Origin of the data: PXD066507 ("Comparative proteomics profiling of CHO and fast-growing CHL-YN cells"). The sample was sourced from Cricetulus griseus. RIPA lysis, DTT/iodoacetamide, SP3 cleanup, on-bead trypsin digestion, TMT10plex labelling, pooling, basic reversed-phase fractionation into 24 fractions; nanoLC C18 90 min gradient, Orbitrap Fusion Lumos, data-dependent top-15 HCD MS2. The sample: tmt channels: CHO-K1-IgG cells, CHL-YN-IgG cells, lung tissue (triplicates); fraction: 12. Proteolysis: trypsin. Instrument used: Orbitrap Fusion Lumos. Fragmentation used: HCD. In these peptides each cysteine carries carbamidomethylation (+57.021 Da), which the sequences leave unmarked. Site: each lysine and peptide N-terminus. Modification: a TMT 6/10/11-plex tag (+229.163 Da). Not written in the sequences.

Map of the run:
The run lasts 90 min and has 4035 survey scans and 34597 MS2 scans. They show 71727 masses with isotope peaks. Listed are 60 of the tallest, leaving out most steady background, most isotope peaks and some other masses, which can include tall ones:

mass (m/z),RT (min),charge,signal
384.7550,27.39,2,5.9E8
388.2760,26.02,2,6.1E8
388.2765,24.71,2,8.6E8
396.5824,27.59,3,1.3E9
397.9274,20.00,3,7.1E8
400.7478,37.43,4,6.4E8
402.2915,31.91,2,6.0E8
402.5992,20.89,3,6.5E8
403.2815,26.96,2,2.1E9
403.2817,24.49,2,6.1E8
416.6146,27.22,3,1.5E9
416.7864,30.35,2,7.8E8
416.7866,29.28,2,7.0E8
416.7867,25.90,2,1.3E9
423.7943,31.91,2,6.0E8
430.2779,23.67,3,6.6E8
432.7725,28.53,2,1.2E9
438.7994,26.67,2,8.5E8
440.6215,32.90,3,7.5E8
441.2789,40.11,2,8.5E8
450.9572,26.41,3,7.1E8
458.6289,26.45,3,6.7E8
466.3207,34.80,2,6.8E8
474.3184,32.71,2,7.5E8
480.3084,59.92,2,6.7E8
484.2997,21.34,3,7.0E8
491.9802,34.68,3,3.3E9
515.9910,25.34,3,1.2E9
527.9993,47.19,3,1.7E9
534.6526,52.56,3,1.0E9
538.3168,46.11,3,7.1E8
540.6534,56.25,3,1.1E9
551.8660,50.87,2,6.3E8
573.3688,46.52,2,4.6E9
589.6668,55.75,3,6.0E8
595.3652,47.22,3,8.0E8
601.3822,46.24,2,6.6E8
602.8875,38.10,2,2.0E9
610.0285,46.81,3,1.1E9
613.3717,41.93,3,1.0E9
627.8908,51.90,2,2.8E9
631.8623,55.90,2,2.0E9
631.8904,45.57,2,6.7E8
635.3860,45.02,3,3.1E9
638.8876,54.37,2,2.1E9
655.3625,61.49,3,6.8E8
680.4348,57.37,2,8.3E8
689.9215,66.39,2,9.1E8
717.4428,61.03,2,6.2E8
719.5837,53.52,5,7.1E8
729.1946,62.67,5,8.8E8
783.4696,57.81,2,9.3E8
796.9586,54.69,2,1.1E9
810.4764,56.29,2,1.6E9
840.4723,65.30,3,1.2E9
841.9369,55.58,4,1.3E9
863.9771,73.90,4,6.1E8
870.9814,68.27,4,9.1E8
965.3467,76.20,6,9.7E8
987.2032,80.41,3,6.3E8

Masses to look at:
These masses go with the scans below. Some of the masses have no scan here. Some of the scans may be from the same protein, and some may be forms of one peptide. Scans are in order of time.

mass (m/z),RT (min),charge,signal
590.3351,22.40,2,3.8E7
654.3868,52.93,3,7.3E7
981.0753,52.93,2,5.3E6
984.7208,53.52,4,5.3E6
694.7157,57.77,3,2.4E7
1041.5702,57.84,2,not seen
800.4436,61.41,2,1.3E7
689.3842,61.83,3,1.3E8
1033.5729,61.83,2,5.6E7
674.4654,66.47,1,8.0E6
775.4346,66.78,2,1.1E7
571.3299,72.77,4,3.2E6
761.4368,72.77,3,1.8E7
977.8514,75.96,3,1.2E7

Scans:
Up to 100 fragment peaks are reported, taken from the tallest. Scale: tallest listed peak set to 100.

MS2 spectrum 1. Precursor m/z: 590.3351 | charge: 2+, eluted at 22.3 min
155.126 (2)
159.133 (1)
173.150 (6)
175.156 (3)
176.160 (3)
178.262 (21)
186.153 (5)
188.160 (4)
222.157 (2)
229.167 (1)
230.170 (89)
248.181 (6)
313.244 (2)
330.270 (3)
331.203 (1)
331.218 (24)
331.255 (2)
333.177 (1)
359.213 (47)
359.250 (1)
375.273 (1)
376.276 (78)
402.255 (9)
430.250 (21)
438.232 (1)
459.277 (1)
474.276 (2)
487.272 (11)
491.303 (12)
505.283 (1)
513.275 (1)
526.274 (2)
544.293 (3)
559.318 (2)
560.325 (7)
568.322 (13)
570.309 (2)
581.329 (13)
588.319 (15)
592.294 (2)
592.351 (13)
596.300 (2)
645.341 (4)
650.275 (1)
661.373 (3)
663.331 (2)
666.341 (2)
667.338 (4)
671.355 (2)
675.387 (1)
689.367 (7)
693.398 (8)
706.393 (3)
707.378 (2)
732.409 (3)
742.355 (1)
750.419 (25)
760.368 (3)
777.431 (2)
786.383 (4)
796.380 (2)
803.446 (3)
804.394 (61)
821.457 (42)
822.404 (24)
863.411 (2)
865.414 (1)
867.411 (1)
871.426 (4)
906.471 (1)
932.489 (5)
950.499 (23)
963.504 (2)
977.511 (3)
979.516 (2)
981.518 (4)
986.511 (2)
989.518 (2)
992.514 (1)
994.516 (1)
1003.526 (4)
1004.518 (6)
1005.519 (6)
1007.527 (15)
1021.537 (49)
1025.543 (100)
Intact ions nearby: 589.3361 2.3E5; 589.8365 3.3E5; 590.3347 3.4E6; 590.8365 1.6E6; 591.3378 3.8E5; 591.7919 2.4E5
Peptide candidates:
* EAGTTDK (confident)
From: Triosephosphate isomerase (A0A8C2N272)
Assigned peaks:
whole tag	230.170
a1	331.218
b1	359.213
y1-NH3	359.250
y1	376.276
a2	402.255
b2	430.250
a3	459.277
y2-NH3	474.276
b3	487.272
y2	491.303
a4	560.325
b4-H2O	570.309
parent-H2O²⁺	581.329
b4	588.319
y3	592.351
a5	661.373
b5-H2O	671.355
y4-H2O	675.387
b5	689.367
y4	693.398
y5-H2O	732.409
y5	750.419
b6-H2O	786.383
y6-H2O	803.446
b6	804.394
y6	821.457

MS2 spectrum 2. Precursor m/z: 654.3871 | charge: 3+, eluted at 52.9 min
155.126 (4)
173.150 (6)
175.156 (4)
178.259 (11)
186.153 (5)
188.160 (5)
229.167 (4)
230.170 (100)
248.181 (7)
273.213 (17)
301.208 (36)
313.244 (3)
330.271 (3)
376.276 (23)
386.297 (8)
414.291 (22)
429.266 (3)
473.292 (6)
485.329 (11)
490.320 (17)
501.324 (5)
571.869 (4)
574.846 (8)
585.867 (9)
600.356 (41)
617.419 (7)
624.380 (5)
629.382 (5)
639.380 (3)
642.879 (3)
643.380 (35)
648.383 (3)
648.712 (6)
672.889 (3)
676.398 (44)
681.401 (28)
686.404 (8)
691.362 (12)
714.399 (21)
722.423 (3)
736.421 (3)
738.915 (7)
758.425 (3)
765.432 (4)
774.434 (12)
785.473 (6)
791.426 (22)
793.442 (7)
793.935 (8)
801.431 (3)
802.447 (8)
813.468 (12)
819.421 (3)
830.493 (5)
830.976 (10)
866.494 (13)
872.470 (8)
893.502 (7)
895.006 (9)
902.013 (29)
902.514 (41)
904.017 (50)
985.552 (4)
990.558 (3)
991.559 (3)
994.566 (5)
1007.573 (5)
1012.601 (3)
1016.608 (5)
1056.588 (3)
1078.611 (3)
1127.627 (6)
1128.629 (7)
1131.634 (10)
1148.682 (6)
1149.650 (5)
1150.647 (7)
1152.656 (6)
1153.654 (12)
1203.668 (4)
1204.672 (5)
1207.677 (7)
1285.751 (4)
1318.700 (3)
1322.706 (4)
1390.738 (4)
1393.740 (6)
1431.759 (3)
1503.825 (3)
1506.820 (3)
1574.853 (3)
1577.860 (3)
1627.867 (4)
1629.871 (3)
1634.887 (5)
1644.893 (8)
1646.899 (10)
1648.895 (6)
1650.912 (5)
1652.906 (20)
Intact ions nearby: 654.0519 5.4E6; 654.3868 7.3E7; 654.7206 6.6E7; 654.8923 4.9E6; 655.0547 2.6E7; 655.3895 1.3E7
Peptide candidates:
* AIADNVKDWNK (confident)
From: Triosephosphate isomerase (A0A8C2N272)
Assigned peaks:
whole tag	230.170
a1	273.213
b1	301.208
y1	376.276
a2	386.297
b2	414.291
y2-NH3	473.292
b3	485.329
y2	490.320
y5²⁺	574.846
b7²⁺	585.867
b4	600.356
y6²⁺	624.380
b8²⁺	643.380
parent-H2O³⁺	648.383
parent-NH3³⁺	648.712
y7-NH3²⁺	672.889
y3	676.398
y7²⁺	681.401
a5	686.404
b5	714.399
b9²⁺	736.421
y8²⁺	738.915
y9-H2O²⁺	765.432
y9²⁺	774.434
a6	785.473
y4	791.426
b10²⁺	793.442
b6	813.468
y10²⁺	830.976
y5	1148.682
b8	1285.751

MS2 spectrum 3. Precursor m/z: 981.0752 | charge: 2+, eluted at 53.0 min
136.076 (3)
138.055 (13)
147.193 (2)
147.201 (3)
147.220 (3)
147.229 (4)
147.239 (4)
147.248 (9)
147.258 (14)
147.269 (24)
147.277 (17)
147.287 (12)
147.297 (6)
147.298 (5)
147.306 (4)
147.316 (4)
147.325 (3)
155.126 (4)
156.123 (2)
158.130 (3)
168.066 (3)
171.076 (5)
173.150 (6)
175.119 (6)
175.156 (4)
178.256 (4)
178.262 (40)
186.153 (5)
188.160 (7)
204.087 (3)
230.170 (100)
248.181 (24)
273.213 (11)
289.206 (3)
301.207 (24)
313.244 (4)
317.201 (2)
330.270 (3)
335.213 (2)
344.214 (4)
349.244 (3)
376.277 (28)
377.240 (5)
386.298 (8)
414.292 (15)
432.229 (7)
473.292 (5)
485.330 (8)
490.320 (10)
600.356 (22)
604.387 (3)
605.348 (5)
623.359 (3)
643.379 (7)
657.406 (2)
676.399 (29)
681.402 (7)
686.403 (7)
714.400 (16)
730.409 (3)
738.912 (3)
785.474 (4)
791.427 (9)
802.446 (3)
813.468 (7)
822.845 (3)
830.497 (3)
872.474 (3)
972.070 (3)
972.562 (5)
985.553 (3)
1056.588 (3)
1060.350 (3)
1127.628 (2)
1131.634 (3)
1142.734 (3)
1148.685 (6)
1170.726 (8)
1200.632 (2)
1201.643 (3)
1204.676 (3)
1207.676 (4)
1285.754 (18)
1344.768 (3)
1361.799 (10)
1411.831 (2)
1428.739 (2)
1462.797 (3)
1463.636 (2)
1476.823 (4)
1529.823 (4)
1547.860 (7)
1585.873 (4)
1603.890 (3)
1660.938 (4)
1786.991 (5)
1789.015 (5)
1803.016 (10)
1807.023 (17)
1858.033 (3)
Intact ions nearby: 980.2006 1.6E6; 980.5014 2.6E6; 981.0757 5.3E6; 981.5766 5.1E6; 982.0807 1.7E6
Same neutral mass as scan 2, in a different charge state and at about the same time. The peaks in common include that scan's b8²⁺, y1, y2, y3, y4, y5, y7²⁺ and y8²⁺.
Peptide candidates:
* AIADNVKDWNK (confident)
From: Triosephosphate isomerase (A0A8C2N272)
Assigned peaks:
whole tag	230.170
a1	273.213
b1	301.207
y1	376.277
a2	386.298
b2	414.292
y2-NH3	473.292
b3	485.330
y2	490.320
b4	600.356
b8²⁺	643.379
y3	676.399
y7²⁺	681.402
a5	686.403
b5	714.400
y8-NH3²⁺	730.409
y8²⁺	738.912
a6	785.474
y4	791.427
b6	813.468
parent-H2O²⁺	972.070
parent-NH3²⁺	972.562
a7	1142.734
y5	1148.685
b7	1170.726
b8	1285.754
y7-NH3	1344.768
y7	1361.799
y8	1476.823
y9	1547.860
b10	1585.873
y10	1660.938

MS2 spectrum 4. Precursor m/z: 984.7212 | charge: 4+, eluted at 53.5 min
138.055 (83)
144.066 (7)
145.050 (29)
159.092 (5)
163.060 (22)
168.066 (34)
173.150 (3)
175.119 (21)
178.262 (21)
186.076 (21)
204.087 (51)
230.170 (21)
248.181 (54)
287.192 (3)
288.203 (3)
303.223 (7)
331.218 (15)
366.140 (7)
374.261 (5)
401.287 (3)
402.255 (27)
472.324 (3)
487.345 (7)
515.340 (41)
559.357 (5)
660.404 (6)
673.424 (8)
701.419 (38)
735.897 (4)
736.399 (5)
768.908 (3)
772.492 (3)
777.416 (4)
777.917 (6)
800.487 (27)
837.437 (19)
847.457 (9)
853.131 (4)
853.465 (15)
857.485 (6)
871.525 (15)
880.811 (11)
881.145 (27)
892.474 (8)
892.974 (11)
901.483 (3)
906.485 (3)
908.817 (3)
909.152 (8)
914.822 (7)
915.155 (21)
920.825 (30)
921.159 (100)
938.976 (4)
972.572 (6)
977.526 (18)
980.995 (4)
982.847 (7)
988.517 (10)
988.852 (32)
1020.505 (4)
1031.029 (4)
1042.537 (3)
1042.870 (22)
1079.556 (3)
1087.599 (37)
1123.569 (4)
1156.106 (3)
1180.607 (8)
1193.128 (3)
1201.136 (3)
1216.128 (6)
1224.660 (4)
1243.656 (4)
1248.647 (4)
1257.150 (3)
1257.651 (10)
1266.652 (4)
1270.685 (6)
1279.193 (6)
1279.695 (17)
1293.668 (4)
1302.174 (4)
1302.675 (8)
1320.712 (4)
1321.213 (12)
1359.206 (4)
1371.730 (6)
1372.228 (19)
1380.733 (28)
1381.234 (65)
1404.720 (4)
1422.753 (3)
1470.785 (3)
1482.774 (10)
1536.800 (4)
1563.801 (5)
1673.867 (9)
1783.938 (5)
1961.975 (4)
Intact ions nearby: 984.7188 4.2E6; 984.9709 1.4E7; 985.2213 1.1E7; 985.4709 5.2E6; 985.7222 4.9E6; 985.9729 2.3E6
Peptide candidates: no peptide assigned

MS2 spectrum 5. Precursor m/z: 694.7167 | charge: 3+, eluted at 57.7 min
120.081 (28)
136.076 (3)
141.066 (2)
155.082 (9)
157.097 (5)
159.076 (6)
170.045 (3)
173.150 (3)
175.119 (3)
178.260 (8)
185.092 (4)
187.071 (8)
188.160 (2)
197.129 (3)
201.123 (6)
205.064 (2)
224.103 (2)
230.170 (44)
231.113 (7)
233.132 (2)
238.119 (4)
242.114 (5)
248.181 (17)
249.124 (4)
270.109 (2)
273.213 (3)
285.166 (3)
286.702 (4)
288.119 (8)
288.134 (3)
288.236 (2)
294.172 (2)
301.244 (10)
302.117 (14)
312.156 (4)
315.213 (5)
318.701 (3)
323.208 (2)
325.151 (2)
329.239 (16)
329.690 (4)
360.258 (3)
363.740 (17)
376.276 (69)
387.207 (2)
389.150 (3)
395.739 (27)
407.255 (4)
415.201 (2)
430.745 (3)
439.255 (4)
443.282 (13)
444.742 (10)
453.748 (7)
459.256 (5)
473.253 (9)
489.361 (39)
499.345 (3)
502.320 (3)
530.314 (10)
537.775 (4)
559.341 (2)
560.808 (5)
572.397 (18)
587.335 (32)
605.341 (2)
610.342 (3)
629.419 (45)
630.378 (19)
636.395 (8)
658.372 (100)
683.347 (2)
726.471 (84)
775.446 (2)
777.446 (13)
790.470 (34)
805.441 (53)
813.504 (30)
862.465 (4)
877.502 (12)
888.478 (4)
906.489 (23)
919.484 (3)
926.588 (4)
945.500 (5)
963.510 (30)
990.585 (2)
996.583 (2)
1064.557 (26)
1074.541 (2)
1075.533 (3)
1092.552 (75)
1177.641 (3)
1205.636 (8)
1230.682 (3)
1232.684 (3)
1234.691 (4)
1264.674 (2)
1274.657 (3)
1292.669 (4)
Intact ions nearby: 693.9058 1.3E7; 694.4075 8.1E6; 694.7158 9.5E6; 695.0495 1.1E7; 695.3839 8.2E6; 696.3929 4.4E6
Peptide candidates:
* VNSGAFTGEISPGM[Oxidation]IK (confident)
From: Triosephosphate isomerase (A0A8C2N272)
Assigned peaks:
imm F	120.081
int TG-H2O	141.066
int PG	155.082
int SP-CO	157.097
int TG	159.076
int SP	185.092
int GE	187.071
int IS	201.123
int GM[Oxidation]	205.064
int SPG-H2O	224.103
whole tag	230.170
int FT-H2O	231.113
int SPG	242.114
int FT	249.124
int TGE-H2O	270.109
y3-CH4SO²⁺	286.702
int TGE	288.119
a1	301.244
int PGM[Oxidation]	302.117
y3²⁺	318.701
b1	329.239
y5-CH4SO²⁺	363.740
y1	376.276
int SPGM[Oxidation]	389.150
y5²⁺	395.739
y6-CH4SO²⁺	407.255
int PGM[Oxidation]I	415.201
y6-NH3²⁺	430.745
y6²⁺	439.255
b2	443.282
y2	489.361
a3	502.320
b3	530.314
a4	559.341
y3-CH4SO	572.397
b4	587.335
y4-CH4SO	629.419
a5	630.378
y3	636.395
b5	658.372
y5-CH4SO	726.471
a6	777.446
y5	790.470
b6	805.441
y6-CH4SO	813.504
y6	877.502
b7-H2O	888.478
b7	906.489
y7-CH4SO	926.588
b8-H2O	945.500
b8	963.510
y7	990.585
a9	1064.557
b9-H2O	1074.541
b9-NH3	1075.533
b9	1092.552
a10	1177.641
b10	1205.636
a11	1264.674
b11-H2O	1274.657
b11	1292.669

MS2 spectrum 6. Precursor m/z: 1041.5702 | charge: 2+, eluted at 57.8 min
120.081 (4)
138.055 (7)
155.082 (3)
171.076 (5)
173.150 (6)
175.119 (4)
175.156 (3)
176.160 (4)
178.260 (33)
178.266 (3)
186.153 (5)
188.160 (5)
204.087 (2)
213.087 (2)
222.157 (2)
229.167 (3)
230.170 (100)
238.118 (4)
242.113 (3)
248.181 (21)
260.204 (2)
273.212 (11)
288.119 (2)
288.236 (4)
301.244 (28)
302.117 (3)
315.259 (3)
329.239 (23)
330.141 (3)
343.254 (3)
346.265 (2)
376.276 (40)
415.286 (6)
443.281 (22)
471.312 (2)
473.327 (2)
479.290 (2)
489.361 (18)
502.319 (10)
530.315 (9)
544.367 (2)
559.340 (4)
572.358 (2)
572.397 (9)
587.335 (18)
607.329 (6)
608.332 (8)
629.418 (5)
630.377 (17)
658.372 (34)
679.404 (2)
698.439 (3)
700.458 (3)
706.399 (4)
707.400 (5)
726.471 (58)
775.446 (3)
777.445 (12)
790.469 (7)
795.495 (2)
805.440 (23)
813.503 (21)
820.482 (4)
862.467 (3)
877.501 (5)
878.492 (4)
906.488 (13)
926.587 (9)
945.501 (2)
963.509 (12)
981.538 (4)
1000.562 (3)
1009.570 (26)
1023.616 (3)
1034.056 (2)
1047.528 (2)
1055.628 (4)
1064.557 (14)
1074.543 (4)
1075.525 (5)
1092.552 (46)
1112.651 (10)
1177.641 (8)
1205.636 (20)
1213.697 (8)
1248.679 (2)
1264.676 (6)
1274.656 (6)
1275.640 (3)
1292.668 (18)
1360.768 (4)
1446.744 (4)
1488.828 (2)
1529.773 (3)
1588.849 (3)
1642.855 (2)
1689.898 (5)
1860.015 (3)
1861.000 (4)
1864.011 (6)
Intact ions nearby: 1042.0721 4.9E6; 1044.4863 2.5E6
Same neutral mass as scan 5, at another charge and at about the same time. The peaks in common include scan 5's b8, b9, b10, b11, y1, y2, y5 and y6.
Peptide candidates:
* VNSGAFTGEISPGM[Oxidation]IK (confident)
From: Triosephosphate isomerase (A0A8C2N272)
Assigned peaks:
imm F	120.081
int PG	155.082
whole tag	230.170
int SPG	242.113
int TGE	288.119
a1	301.244
int PGM[Oxidation]	302.117
b1	329.239
int NSGA	330.141
y1	376.276
a2	415.286
b2	443.281
y2	489.361
a3	502.319
b3	530.315
a4	559.340
y3-CH4SO	572.397
b4	587.335
y4-CH4SO	629.418
a5	630.377
b5	658.372
y5-CH4SO	726.471
a6	777.445
y5	790.469
b6	805.440
y6-CH4SO	813.503
y6	877.501
a7	878.492
b7	906.488
y7-CH4SO	926.587
b8-H2O	945.501
b8	963.509
parent-CH4SO²⁺	1009.570
y8-CH4SO	1055.628
a9	1064.557
b9-H2O	1074.543
b9-NH3	1075.525
b9	1092.552
y9-CH4SO	1112.651
a10	1177.641
b10	1205.636
y10-CH4SO	1213.697
a11	1264.676
b11-H2O	1274.656
b11-NH3	1275.640
b11	1292.668
y11-CH4SO	1360.768
b13	1446.744
y13-CH4SO	1488.828
b14-CH4SO	1529.773
b15-CH4SO	1642.855
y15-CH4SO	1689.898

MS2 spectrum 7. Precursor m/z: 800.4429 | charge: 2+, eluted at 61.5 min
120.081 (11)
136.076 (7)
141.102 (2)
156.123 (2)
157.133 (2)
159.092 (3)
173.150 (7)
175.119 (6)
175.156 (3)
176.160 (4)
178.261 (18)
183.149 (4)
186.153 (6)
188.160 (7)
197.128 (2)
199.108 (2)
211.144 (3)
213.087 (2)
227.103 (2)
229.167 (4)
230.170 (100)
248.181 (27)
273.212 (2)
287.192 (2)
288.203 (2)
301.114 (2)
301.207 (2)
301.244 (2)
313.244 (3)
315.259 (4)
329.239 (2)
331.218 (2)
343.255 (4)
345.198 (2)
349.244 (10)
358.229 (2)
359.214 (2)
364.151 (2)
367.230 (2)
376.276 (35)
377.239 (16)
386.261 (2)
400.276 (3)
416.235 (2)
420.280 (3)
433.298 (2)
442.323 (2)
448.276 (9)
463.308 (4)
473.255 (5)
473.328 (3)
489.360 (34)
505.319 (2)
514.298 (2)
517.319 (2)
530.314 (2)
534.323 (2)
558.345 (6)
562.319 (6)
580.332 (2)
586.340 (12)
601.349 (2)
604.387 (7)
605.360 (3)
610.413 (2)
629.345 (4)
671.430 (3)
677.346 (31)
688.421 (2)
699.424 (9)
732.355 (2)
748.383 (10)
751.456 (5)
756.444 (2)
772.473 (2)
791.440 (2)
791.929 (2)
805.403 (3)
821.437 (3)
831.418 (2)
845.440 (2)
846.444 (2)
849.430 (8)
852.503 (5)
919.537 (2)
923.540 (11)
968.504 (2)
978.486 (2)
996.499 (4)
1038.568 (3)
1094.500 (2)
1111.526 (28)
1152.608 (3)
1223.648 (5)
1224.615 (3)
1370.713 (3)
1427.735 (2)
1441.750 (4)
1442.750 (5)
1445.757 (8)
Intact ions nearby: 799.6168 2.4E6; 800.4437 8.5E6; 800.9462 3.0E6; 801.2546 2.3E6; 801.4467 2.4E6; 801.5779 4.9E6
Peptide candidates:
* FANDATFDIK (confident)
From: Pyruvate dehydrogenase E1 component subunit alpha (Pdha1, G3H5K6)
Assigned peaks:
imm F	120.081
whole tag	230.170
int AND	301.114
a1	349.244
int TFD	364.151
y1	376.276
b1	377.239
a2	420.280
b2	448.276
y2	489.360
a3	534.323
b3	562.319
y3	604.387
b4	677.346
b5	748.383
y4	751.456
parent-H2O²⁺	791.440
parent-NH3²⁺	791.929
a6	821.437
b6-H2O	831.418
b6	849.430
y5	852.503
y6	923.540
a7	968.504
b7-H2O	978.486
b7	996.499
y7	1038.568
b8-NH3	1094.500
b8	1111.526
y8	1152.608
y9	1223.648
b9	1224.615

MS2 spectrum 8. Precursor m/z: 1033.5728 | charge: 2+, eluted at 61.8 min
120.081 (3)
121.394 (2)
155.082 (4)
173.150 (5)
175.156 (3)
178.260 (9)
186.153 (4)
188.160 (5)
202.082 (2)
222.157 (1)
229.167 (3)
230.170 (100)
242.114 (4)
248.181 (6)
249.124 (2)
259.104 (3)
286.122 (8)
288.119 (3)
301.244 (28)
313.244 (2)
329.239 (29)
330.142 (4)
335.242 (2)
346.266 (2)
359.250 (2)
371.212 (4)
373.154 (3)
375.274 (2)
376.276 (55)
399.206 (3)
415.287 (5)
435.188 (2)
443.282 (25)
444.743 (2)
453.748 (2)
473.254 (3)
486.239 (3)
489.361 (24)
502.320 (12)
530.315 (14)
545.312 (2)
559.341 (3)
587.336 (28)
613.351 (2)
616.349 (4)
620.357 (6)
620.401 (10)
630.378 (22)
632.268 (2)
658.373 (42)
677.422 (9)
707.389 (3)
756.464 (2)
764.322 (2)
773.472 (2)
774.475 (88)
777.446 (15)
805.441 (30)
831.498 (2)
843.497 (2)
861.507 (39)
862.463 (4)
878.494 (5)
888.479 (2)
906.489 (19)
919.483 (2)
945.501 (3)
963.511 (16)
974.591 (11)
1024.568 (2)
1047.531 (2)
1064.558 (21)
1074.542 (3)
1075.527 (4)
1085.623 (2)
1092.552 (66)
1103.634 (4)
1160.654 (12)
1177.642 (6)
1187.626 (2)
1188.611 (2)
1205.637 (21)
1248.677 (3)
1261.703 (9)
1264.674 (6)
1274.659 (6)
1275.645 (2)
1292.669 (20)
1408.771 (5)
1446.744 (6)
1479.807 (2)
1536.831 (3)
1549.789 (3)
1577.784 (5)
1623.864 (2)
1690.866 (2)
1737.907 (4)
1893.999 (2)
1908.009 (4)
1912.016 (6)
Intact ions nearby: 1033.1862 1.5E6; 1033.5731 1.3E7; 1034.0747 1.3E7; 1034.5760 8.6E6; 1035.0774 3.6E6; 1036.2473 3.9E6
Against scan 6, the neutral mass is about 15.99 Da lighter. The peaks in common include that scan's b7, b8, b9, b10, b11, b13, y1 and y2. Moved by the same mass: scan 6's y5 to 774.475, y6 to 861.507.
Peptide candidates:
* VNSGAFTGEISPGMIK (confident)
From: Triosephosphate isomerase (A0A8C2N272)
Assigned peaks:
imm F	120.081
int PG	155.082
int NS	202.082
whole tag	230.170
int SPG	242.114
int FT	249.124
int NSG	259.104
int PGM	286.122
int TGE	288.119
a1	301.244
b1	329.239
int NSGA	330.142
y1-NH3	359.250
int SPGM	373.154
y1	376.276
int PGMI	399.206
a2	415.287
int FTGE	435.188
b2	443.282
y2	489.361
a3	502.320
b3	530.315
a4	559.341
b4	587.336
y3	620.401
a5	630.378
b5	658.373
y4	677.422
y5	774.475
a6	777.446
b6	805.441
y6-H2O	843.497
y6	861.507
a7	878.494
b7-H2O	888.479
b7	906.489
b8-H2O	945.501
b8	963.511
y7	974.591
parent-H2O²⁺	1024.568
a9	1064.558
b9-H2O	1074.542
b9-NH3	1075.527
y8-H2O	1085.623
b9	1092.552
y8	1103.634
y9	1160.654
a10	1177.642
b10-H2O	1187.626
b10-NH3	1188.611
b10	1205.637
y10	1261.703
a11	1264.674
b11-H2O	1274.659
b11-NH3	1275.645
b11	1292.669
y11	1408.771
b13	1446.744
y12	1479.807
y13	1536.831
a14	1549.789
b14	1577.784
y14	1623.864
b15	1690.866
y15	1737.907

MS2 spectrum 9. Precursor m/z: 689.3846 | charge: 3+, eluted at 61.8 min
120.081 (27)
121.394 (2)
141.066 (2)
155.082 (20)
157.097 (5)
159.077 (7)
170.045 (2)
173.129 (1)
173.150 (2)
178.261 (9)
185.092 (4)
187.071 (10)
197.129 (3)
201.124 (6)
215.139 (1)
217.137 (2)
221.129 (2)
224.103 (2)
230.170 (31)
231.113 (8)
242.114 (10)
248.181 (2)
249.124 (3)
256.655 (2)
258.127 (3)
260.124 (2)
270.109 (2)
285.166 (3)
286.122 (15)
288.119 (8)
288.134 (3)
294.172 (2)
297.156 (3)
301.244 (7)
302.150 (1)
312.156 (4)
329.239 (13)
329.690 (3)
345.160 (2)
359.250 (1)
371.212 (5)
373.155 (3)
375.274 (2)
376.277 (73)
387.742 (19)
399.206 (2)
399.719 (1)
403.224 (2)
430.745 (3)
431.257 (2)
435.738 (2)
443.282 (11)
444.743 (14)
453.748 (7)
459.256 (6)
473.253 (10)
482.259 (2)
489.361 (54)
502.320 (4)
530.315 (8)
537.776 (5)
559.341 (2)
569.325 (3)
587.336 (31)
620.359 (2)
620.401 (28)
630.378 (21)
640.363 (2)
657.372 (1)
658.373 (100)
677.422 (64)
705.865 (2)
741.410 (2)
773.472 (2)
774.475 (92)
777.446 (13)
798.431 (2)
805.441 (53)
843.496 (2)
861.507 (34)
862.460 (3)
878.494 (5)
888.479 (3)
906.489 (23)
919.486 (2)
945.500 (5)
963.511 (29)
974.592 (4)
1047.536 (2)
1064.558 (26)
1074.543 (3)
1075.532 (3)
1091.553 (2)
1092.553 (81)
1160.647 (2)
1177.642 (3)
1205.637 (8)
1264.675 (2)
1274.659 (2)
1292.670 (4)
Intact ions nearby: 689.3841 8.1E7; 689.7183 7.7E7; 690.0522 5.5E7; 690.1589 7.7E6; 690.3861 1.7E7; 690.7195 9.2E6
Same neutral mass as scan 8, in a different charge state and at about the same time. Shared peaks include scan 8's y1, y2, y3, y4, y5, y6, y7 and y9.
Peptide candidates:
* VNSGAFTGEISPGMIK (confident)
From: Triosephosphate isomerase (A0A8C2N272)
Assigned peaks:
imm F	120.081
int TG-H2O	141.066
int PG	155.082
int SP-CO	157.097
int TG	159.077
int IS-CO	173.129
int SP	185.092
int GE	187.071
int IS	201.124
int FT-CO	221.129
int SPG-H2O	224.103
whole tag	230.170
int FT-H2O	231.113
int SPG	242.114
int FT	249.124
int TGE-H2O	270.109
int PGM	286.122
int TGE	288.119
a1	301.244
b1	329.239
y1-NH3	359.250
int SPGM	373.155
y1	376.277
y5²⁺	387.742
int PGMI	399.206
y6²⁺	431.257
b2	443.282
y2	489.361
a3	502.320
b3	530.315
a4	559.341
b4-H2O	569.325
b4	587.336
y3	620.401
a5	630.378
b5-H2O	640.363
b5	658.373
y4	677.422
y5	774.475
a6	777.446
b6	805.441
y6-H2O	843.496
y6	861.507
a7	878.494
b7-H2O	888.479
b7	906.489
b8-H2O	945.500
b8	963.511
y7	974.592
a9	1064.558
b9-H2O	1074.543
b9-NH3	1075.532
b9	1092.553
y9	1160.647
a10	1177.642
b10	1205.637
a11	1264.675
b11-H2O	1274.659
b11	1292.670

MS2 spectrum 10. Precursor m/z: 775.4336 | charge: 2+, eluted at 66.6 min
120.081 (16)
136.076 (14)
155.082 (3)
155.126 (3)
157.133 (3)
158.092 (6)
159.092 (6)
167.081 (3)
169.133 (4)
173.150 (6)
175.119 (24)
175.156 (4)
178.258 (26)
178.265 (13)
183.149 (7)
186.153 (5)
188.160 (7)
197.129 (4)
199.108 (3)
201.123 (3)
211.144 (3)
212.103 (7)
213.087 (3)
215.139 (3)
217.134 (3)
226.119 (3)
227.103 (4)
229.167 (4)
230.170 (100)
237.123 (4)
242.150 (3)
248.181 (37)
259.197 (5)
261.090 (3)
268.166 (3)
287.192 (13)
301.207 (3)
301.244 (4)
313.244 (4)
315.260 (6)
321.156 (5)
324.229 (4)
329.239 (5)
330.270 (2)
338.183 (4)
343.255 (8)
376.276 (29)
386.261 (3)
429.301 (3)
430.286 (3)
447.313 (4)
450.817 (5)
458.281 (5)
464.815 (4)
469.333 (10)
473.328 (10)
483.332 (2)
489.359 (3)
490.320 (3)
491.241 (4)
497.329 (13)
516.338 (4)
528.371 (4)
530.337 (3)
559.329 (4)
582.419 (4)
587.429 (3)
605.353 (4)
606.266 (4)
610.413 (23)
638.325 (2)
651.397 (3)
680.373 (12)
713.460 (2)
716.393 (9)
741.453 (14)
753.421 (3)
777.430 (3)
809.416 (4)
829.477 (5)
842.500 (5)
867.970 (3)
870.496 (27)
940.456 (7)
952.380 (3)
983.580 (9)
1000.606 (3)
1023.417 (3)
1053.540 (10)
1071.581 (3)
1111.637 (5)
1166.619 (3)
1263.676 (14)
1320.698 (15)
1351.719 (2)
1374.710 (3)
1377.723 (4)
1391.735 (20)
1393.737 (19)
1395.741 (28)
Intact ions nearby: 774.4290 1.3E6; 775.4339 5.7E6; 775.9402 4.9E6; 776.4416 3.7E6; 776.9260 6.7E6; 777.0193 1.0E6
Peptide candidates:
* GPILMELQTYR (confident)
From: Pyruvate dehydrogenase E1 component subunit alpha (Pdha1, G3H5K6)
Assigned peaks:
imm Y	136.076
y1-NH3	158.092
y1	175.119
whole tag	230.170
a1	259.197
b1	287.192
y2-NH3	321.156
int PIL	324.229
y2	338.183
a3	469.333
b3	497.329
a4	582.419
b4	610.413
y5	680.373
a5	713.460
b5	741.453
y6	809.416
a6	842.500
b6	870.496
y7	940.456
b7	983.580
y8	1053.540
b8	1111.637
y9	1166.619
y10	1263.676

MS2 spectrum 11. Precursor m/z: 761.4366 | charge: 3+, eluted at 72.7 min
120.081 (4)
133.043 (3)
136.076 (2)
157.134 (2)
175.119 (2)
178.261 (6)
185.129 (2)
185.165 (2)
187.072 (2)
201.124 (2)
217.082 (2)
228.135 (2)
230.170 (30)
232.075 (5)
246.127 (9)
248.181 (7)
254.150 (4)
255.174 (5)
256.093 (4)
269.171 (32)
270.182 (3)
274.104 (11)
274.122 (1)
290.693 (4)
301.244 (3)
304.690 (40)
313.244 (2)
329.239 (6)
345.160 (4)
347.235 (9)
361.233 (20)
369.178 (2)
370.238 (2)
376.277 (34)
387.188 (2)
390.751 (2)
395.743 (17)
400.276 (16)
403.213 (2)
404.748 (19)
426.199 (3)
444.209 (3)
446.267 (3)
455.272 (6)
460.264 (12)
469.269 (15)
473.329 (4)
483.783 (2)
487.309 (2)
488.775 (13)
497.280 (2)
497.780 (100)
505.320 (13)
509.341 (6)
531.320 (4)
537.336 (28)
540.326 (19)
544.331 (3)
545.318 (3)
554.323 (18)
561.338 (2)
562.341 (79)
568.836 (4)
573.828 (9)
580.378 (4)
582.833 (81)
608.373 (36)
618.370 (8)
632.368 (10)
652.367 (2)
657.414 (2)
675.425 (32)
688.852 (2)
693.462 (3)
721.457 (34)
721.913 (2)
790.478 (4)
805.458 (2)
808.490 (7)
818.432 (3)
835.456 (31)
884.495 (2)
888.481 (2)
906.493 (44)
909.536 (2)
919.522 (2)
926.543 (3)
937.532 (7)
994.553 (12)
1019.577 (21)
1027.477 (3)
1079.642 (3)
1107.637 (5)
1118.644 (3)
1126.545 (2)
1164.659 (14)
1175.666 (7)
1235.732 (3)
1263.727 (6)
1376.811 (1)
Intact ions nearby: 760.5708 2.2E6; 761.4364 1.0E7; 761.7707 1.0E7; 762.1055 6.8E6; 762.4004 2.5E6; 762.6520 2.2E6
Peptide candidates:
* VAHALSEGLGVIACIGEK (confident)
From: Triosephosphate isomerase (A0A8C2N272)
Assigned peaks:
imm C(cam)	133.043
int AL-CO	157.134
int AL	185.129
int EG	187.072
int LS	201.124
int SE	217.082
int GLG	228.135
whole tag	230.170
int AC	232.075
int CI-CO	246.127
int SEG-H2O	256.093
b3²⁺	269.171
int LGV	270.182
int SEG	274.104
int CI	274.122
a1	301.244
b4²⁺	304.690
b1	329.239
int IAC	345.160
b5²⁺	361.233
y1	376.277
int LSEG	387.188
b6-H2O²⁺	395.743
b2	400.276
b6²⁺	404.748
b7-H2O²⁺	460.264
b7²⁺	469.269
y2-H2O	487.309
b8-H2O²⁺	488.775
b8²⁺	497.780
y2	505.320
a3	509.341
b3	537.336
y3-H2O	544.331
y3-NH3	545.318
b9²⁺	554.323
y3	562.341
b10-H2O²⁺	573.828
a4	580.378
b10²⁺	582.833
b4	608.373
b11²⁺	632.368
y4-H2O	657.414
y4	675.425
a5	693.462
b5	721.457
b6-H2O	790.478
b6	808.490
y5-NH3	818.432
y5	835.456
y6-H2O	888.481
y6	906.493
a7	909.536
b7-H2O	919.522
b7	937.532
b8	994.553
y7	1019.577
a9	1079.642
b9	1107.637
y8	1118.644
b10	1164.659
y9	1175.666
a11	1235.732
b11	1263.727
b12	1376.811

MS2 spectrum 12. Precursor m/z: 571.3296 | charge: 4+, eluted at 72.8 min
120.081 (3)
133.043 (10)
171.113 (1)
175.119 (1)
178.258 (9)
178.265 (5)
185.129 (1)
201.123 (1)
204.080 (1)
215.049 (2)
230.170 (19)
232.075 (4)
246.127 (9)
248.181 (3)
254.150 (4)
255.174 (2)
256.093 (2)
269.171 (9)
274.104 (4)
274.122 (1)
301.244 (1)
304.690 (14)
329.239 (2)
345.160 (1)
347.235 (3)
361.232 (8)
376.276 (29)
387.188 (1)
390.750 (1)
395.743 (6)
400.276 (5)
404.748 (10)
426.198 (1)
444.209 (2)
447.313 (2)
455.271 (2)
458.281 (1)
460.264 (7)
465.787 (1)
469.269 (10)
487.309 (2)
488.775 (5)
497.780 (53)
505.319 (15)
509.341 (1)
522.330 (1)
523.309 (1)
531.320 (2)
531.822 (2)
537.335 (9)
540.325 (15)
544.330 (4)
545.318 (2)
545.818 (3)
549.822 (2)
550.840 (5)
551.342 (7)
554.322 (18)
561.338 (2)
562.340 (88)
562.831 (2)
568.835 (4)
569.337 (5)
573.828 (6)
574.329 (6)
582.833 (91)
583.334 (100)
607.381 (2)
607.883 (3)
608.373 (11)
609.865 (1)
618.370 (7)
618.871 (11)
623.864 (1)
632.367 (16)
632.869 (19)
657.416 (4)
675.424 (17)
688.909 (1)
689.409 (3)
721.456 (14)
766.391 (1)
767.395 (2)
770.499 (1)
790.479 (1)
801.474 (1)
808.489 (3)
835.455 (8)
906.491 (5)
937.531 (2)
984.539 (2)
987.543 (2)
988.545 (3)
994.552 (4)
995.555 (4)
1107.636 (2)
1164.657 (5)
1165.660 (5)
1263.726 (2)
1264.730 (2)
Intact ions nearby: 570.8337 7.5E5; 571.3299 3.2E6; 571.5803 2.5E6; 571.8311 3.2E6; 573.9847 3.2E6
The same neutral mass as scan 11, in a different charge state and at about the same time. Recurring here: scan 11's b11, b11²⁺, y1, y2, y3, y4, y5 and y6.
Peptide candidates:
* VAHALSEGLGVIACIGEK (confident)
From: Triosephosphate isomerase (A0A8C2N272)
Assigned peaks:
imm C(cam)	133.043
int GL	171.113
int AL	185.129
int LS	201.123
int AC-CO	204.080
whole tag	230.170
int AC	232.075
int CI-CO	246.127
int SEG-H2O	256.093
b3²⁺	269.171
int SEG	274.104
int CI	274.122
a1	301.244
b4²⁺	304.690
b1	329.239
int IAC	345.160
b5²⁺	361.232
y1	376.276
int LSEG	387.188
b6-H2O²⁺	395.743
b2	400.276
b6²⁺	404.748
b7-H2O²⁺	460.264
b7²⁺	469.269
y2-H2O	487.309
b8-H2O²⁺	488.775
b8²⁺	497.780
y2	505.319
a3	509.341
b3	537.335
y3-H2O	544.330
y3-NH3	545.318
b9²⁺	554.322
y3	562.340
b10-H2O²⁺	573.828
b10-H2O²⁺ M+1	574.329
b10²⁺	582.833
b10²⁺ M+1	583.334
b4	608.373
b11²⁺	632.367
b11²⁺ M+1	632.869
y4-H2O	657.416
y4	675.424
b12²⁺	688.909
b5	721.456
b6-H2O	790.479
b6	808.489
y5	835.455
y6	906.491
b7	937.531
b8	994.552
b8 M+1	995.555
b9	1107.636
b10	1164.657
b10 M+1	1165.660
b11	1263.726
b11 M+1	1264.730

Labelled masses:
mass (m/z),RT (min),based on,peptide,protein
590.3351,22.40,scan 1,EAGTTDK,Triosephosphate isomerase (A0A8C2N272)
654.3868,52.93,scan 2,AIADNVKDWNK,Triosephosphate isomerase (A0A8C2N272)
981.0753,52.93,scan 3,AIADNVKDWNK,Triosephosphate isomerase (A0A8C2N272)
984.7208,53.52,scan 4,no label,-
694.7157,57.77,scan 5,VNSGAFTGEISPGM[Oxidation]IK,Triosephosphate isomerase (A0A8C2N272)
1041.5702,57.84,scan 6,VNSGAFTGEISPGM[Oxidation]IK,Triosephosphate isomerase (A0A8C2N272)
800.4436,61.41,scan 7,FANDATFDIK,Pdha1
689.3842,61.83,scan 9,VNSGAFTGEISPGMIK,Triosephosphate isomerase (A0A8C2N272)
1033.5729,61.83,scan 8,VNSGAFTGEISPGMIK,Triosephosphate isomerase (A0A8C2N272)
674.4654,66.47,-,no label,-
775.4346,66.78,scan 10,GPILMELQTYR,Pdha1
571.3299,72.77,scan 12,VAHALSEGLGVIACIGEK,Triosephosphate isomerase (A0A8C2N272)
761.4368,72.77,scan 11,VAHALSEGLGVIACIGEK,Triosephosphate isomerase (A0A8C2N272)
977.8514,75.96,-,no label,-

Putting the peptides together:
- Scans 1, 2, 3, 5, 6, 8, 9, 11 and 12: 4 peptides of Triosephosphate isomerase (A0A8C2N272). These scans cover residues 107-122, 151-168, 173-179 and 187-197 of its 286 residues.
- Scans 7 and 10: 2 peptides of Pyruvate dehydrogenase E1 component subunit alpha (Pdha1, G3H5K6). These scans cover residues 30-39 and 278-288 of its 390 residues.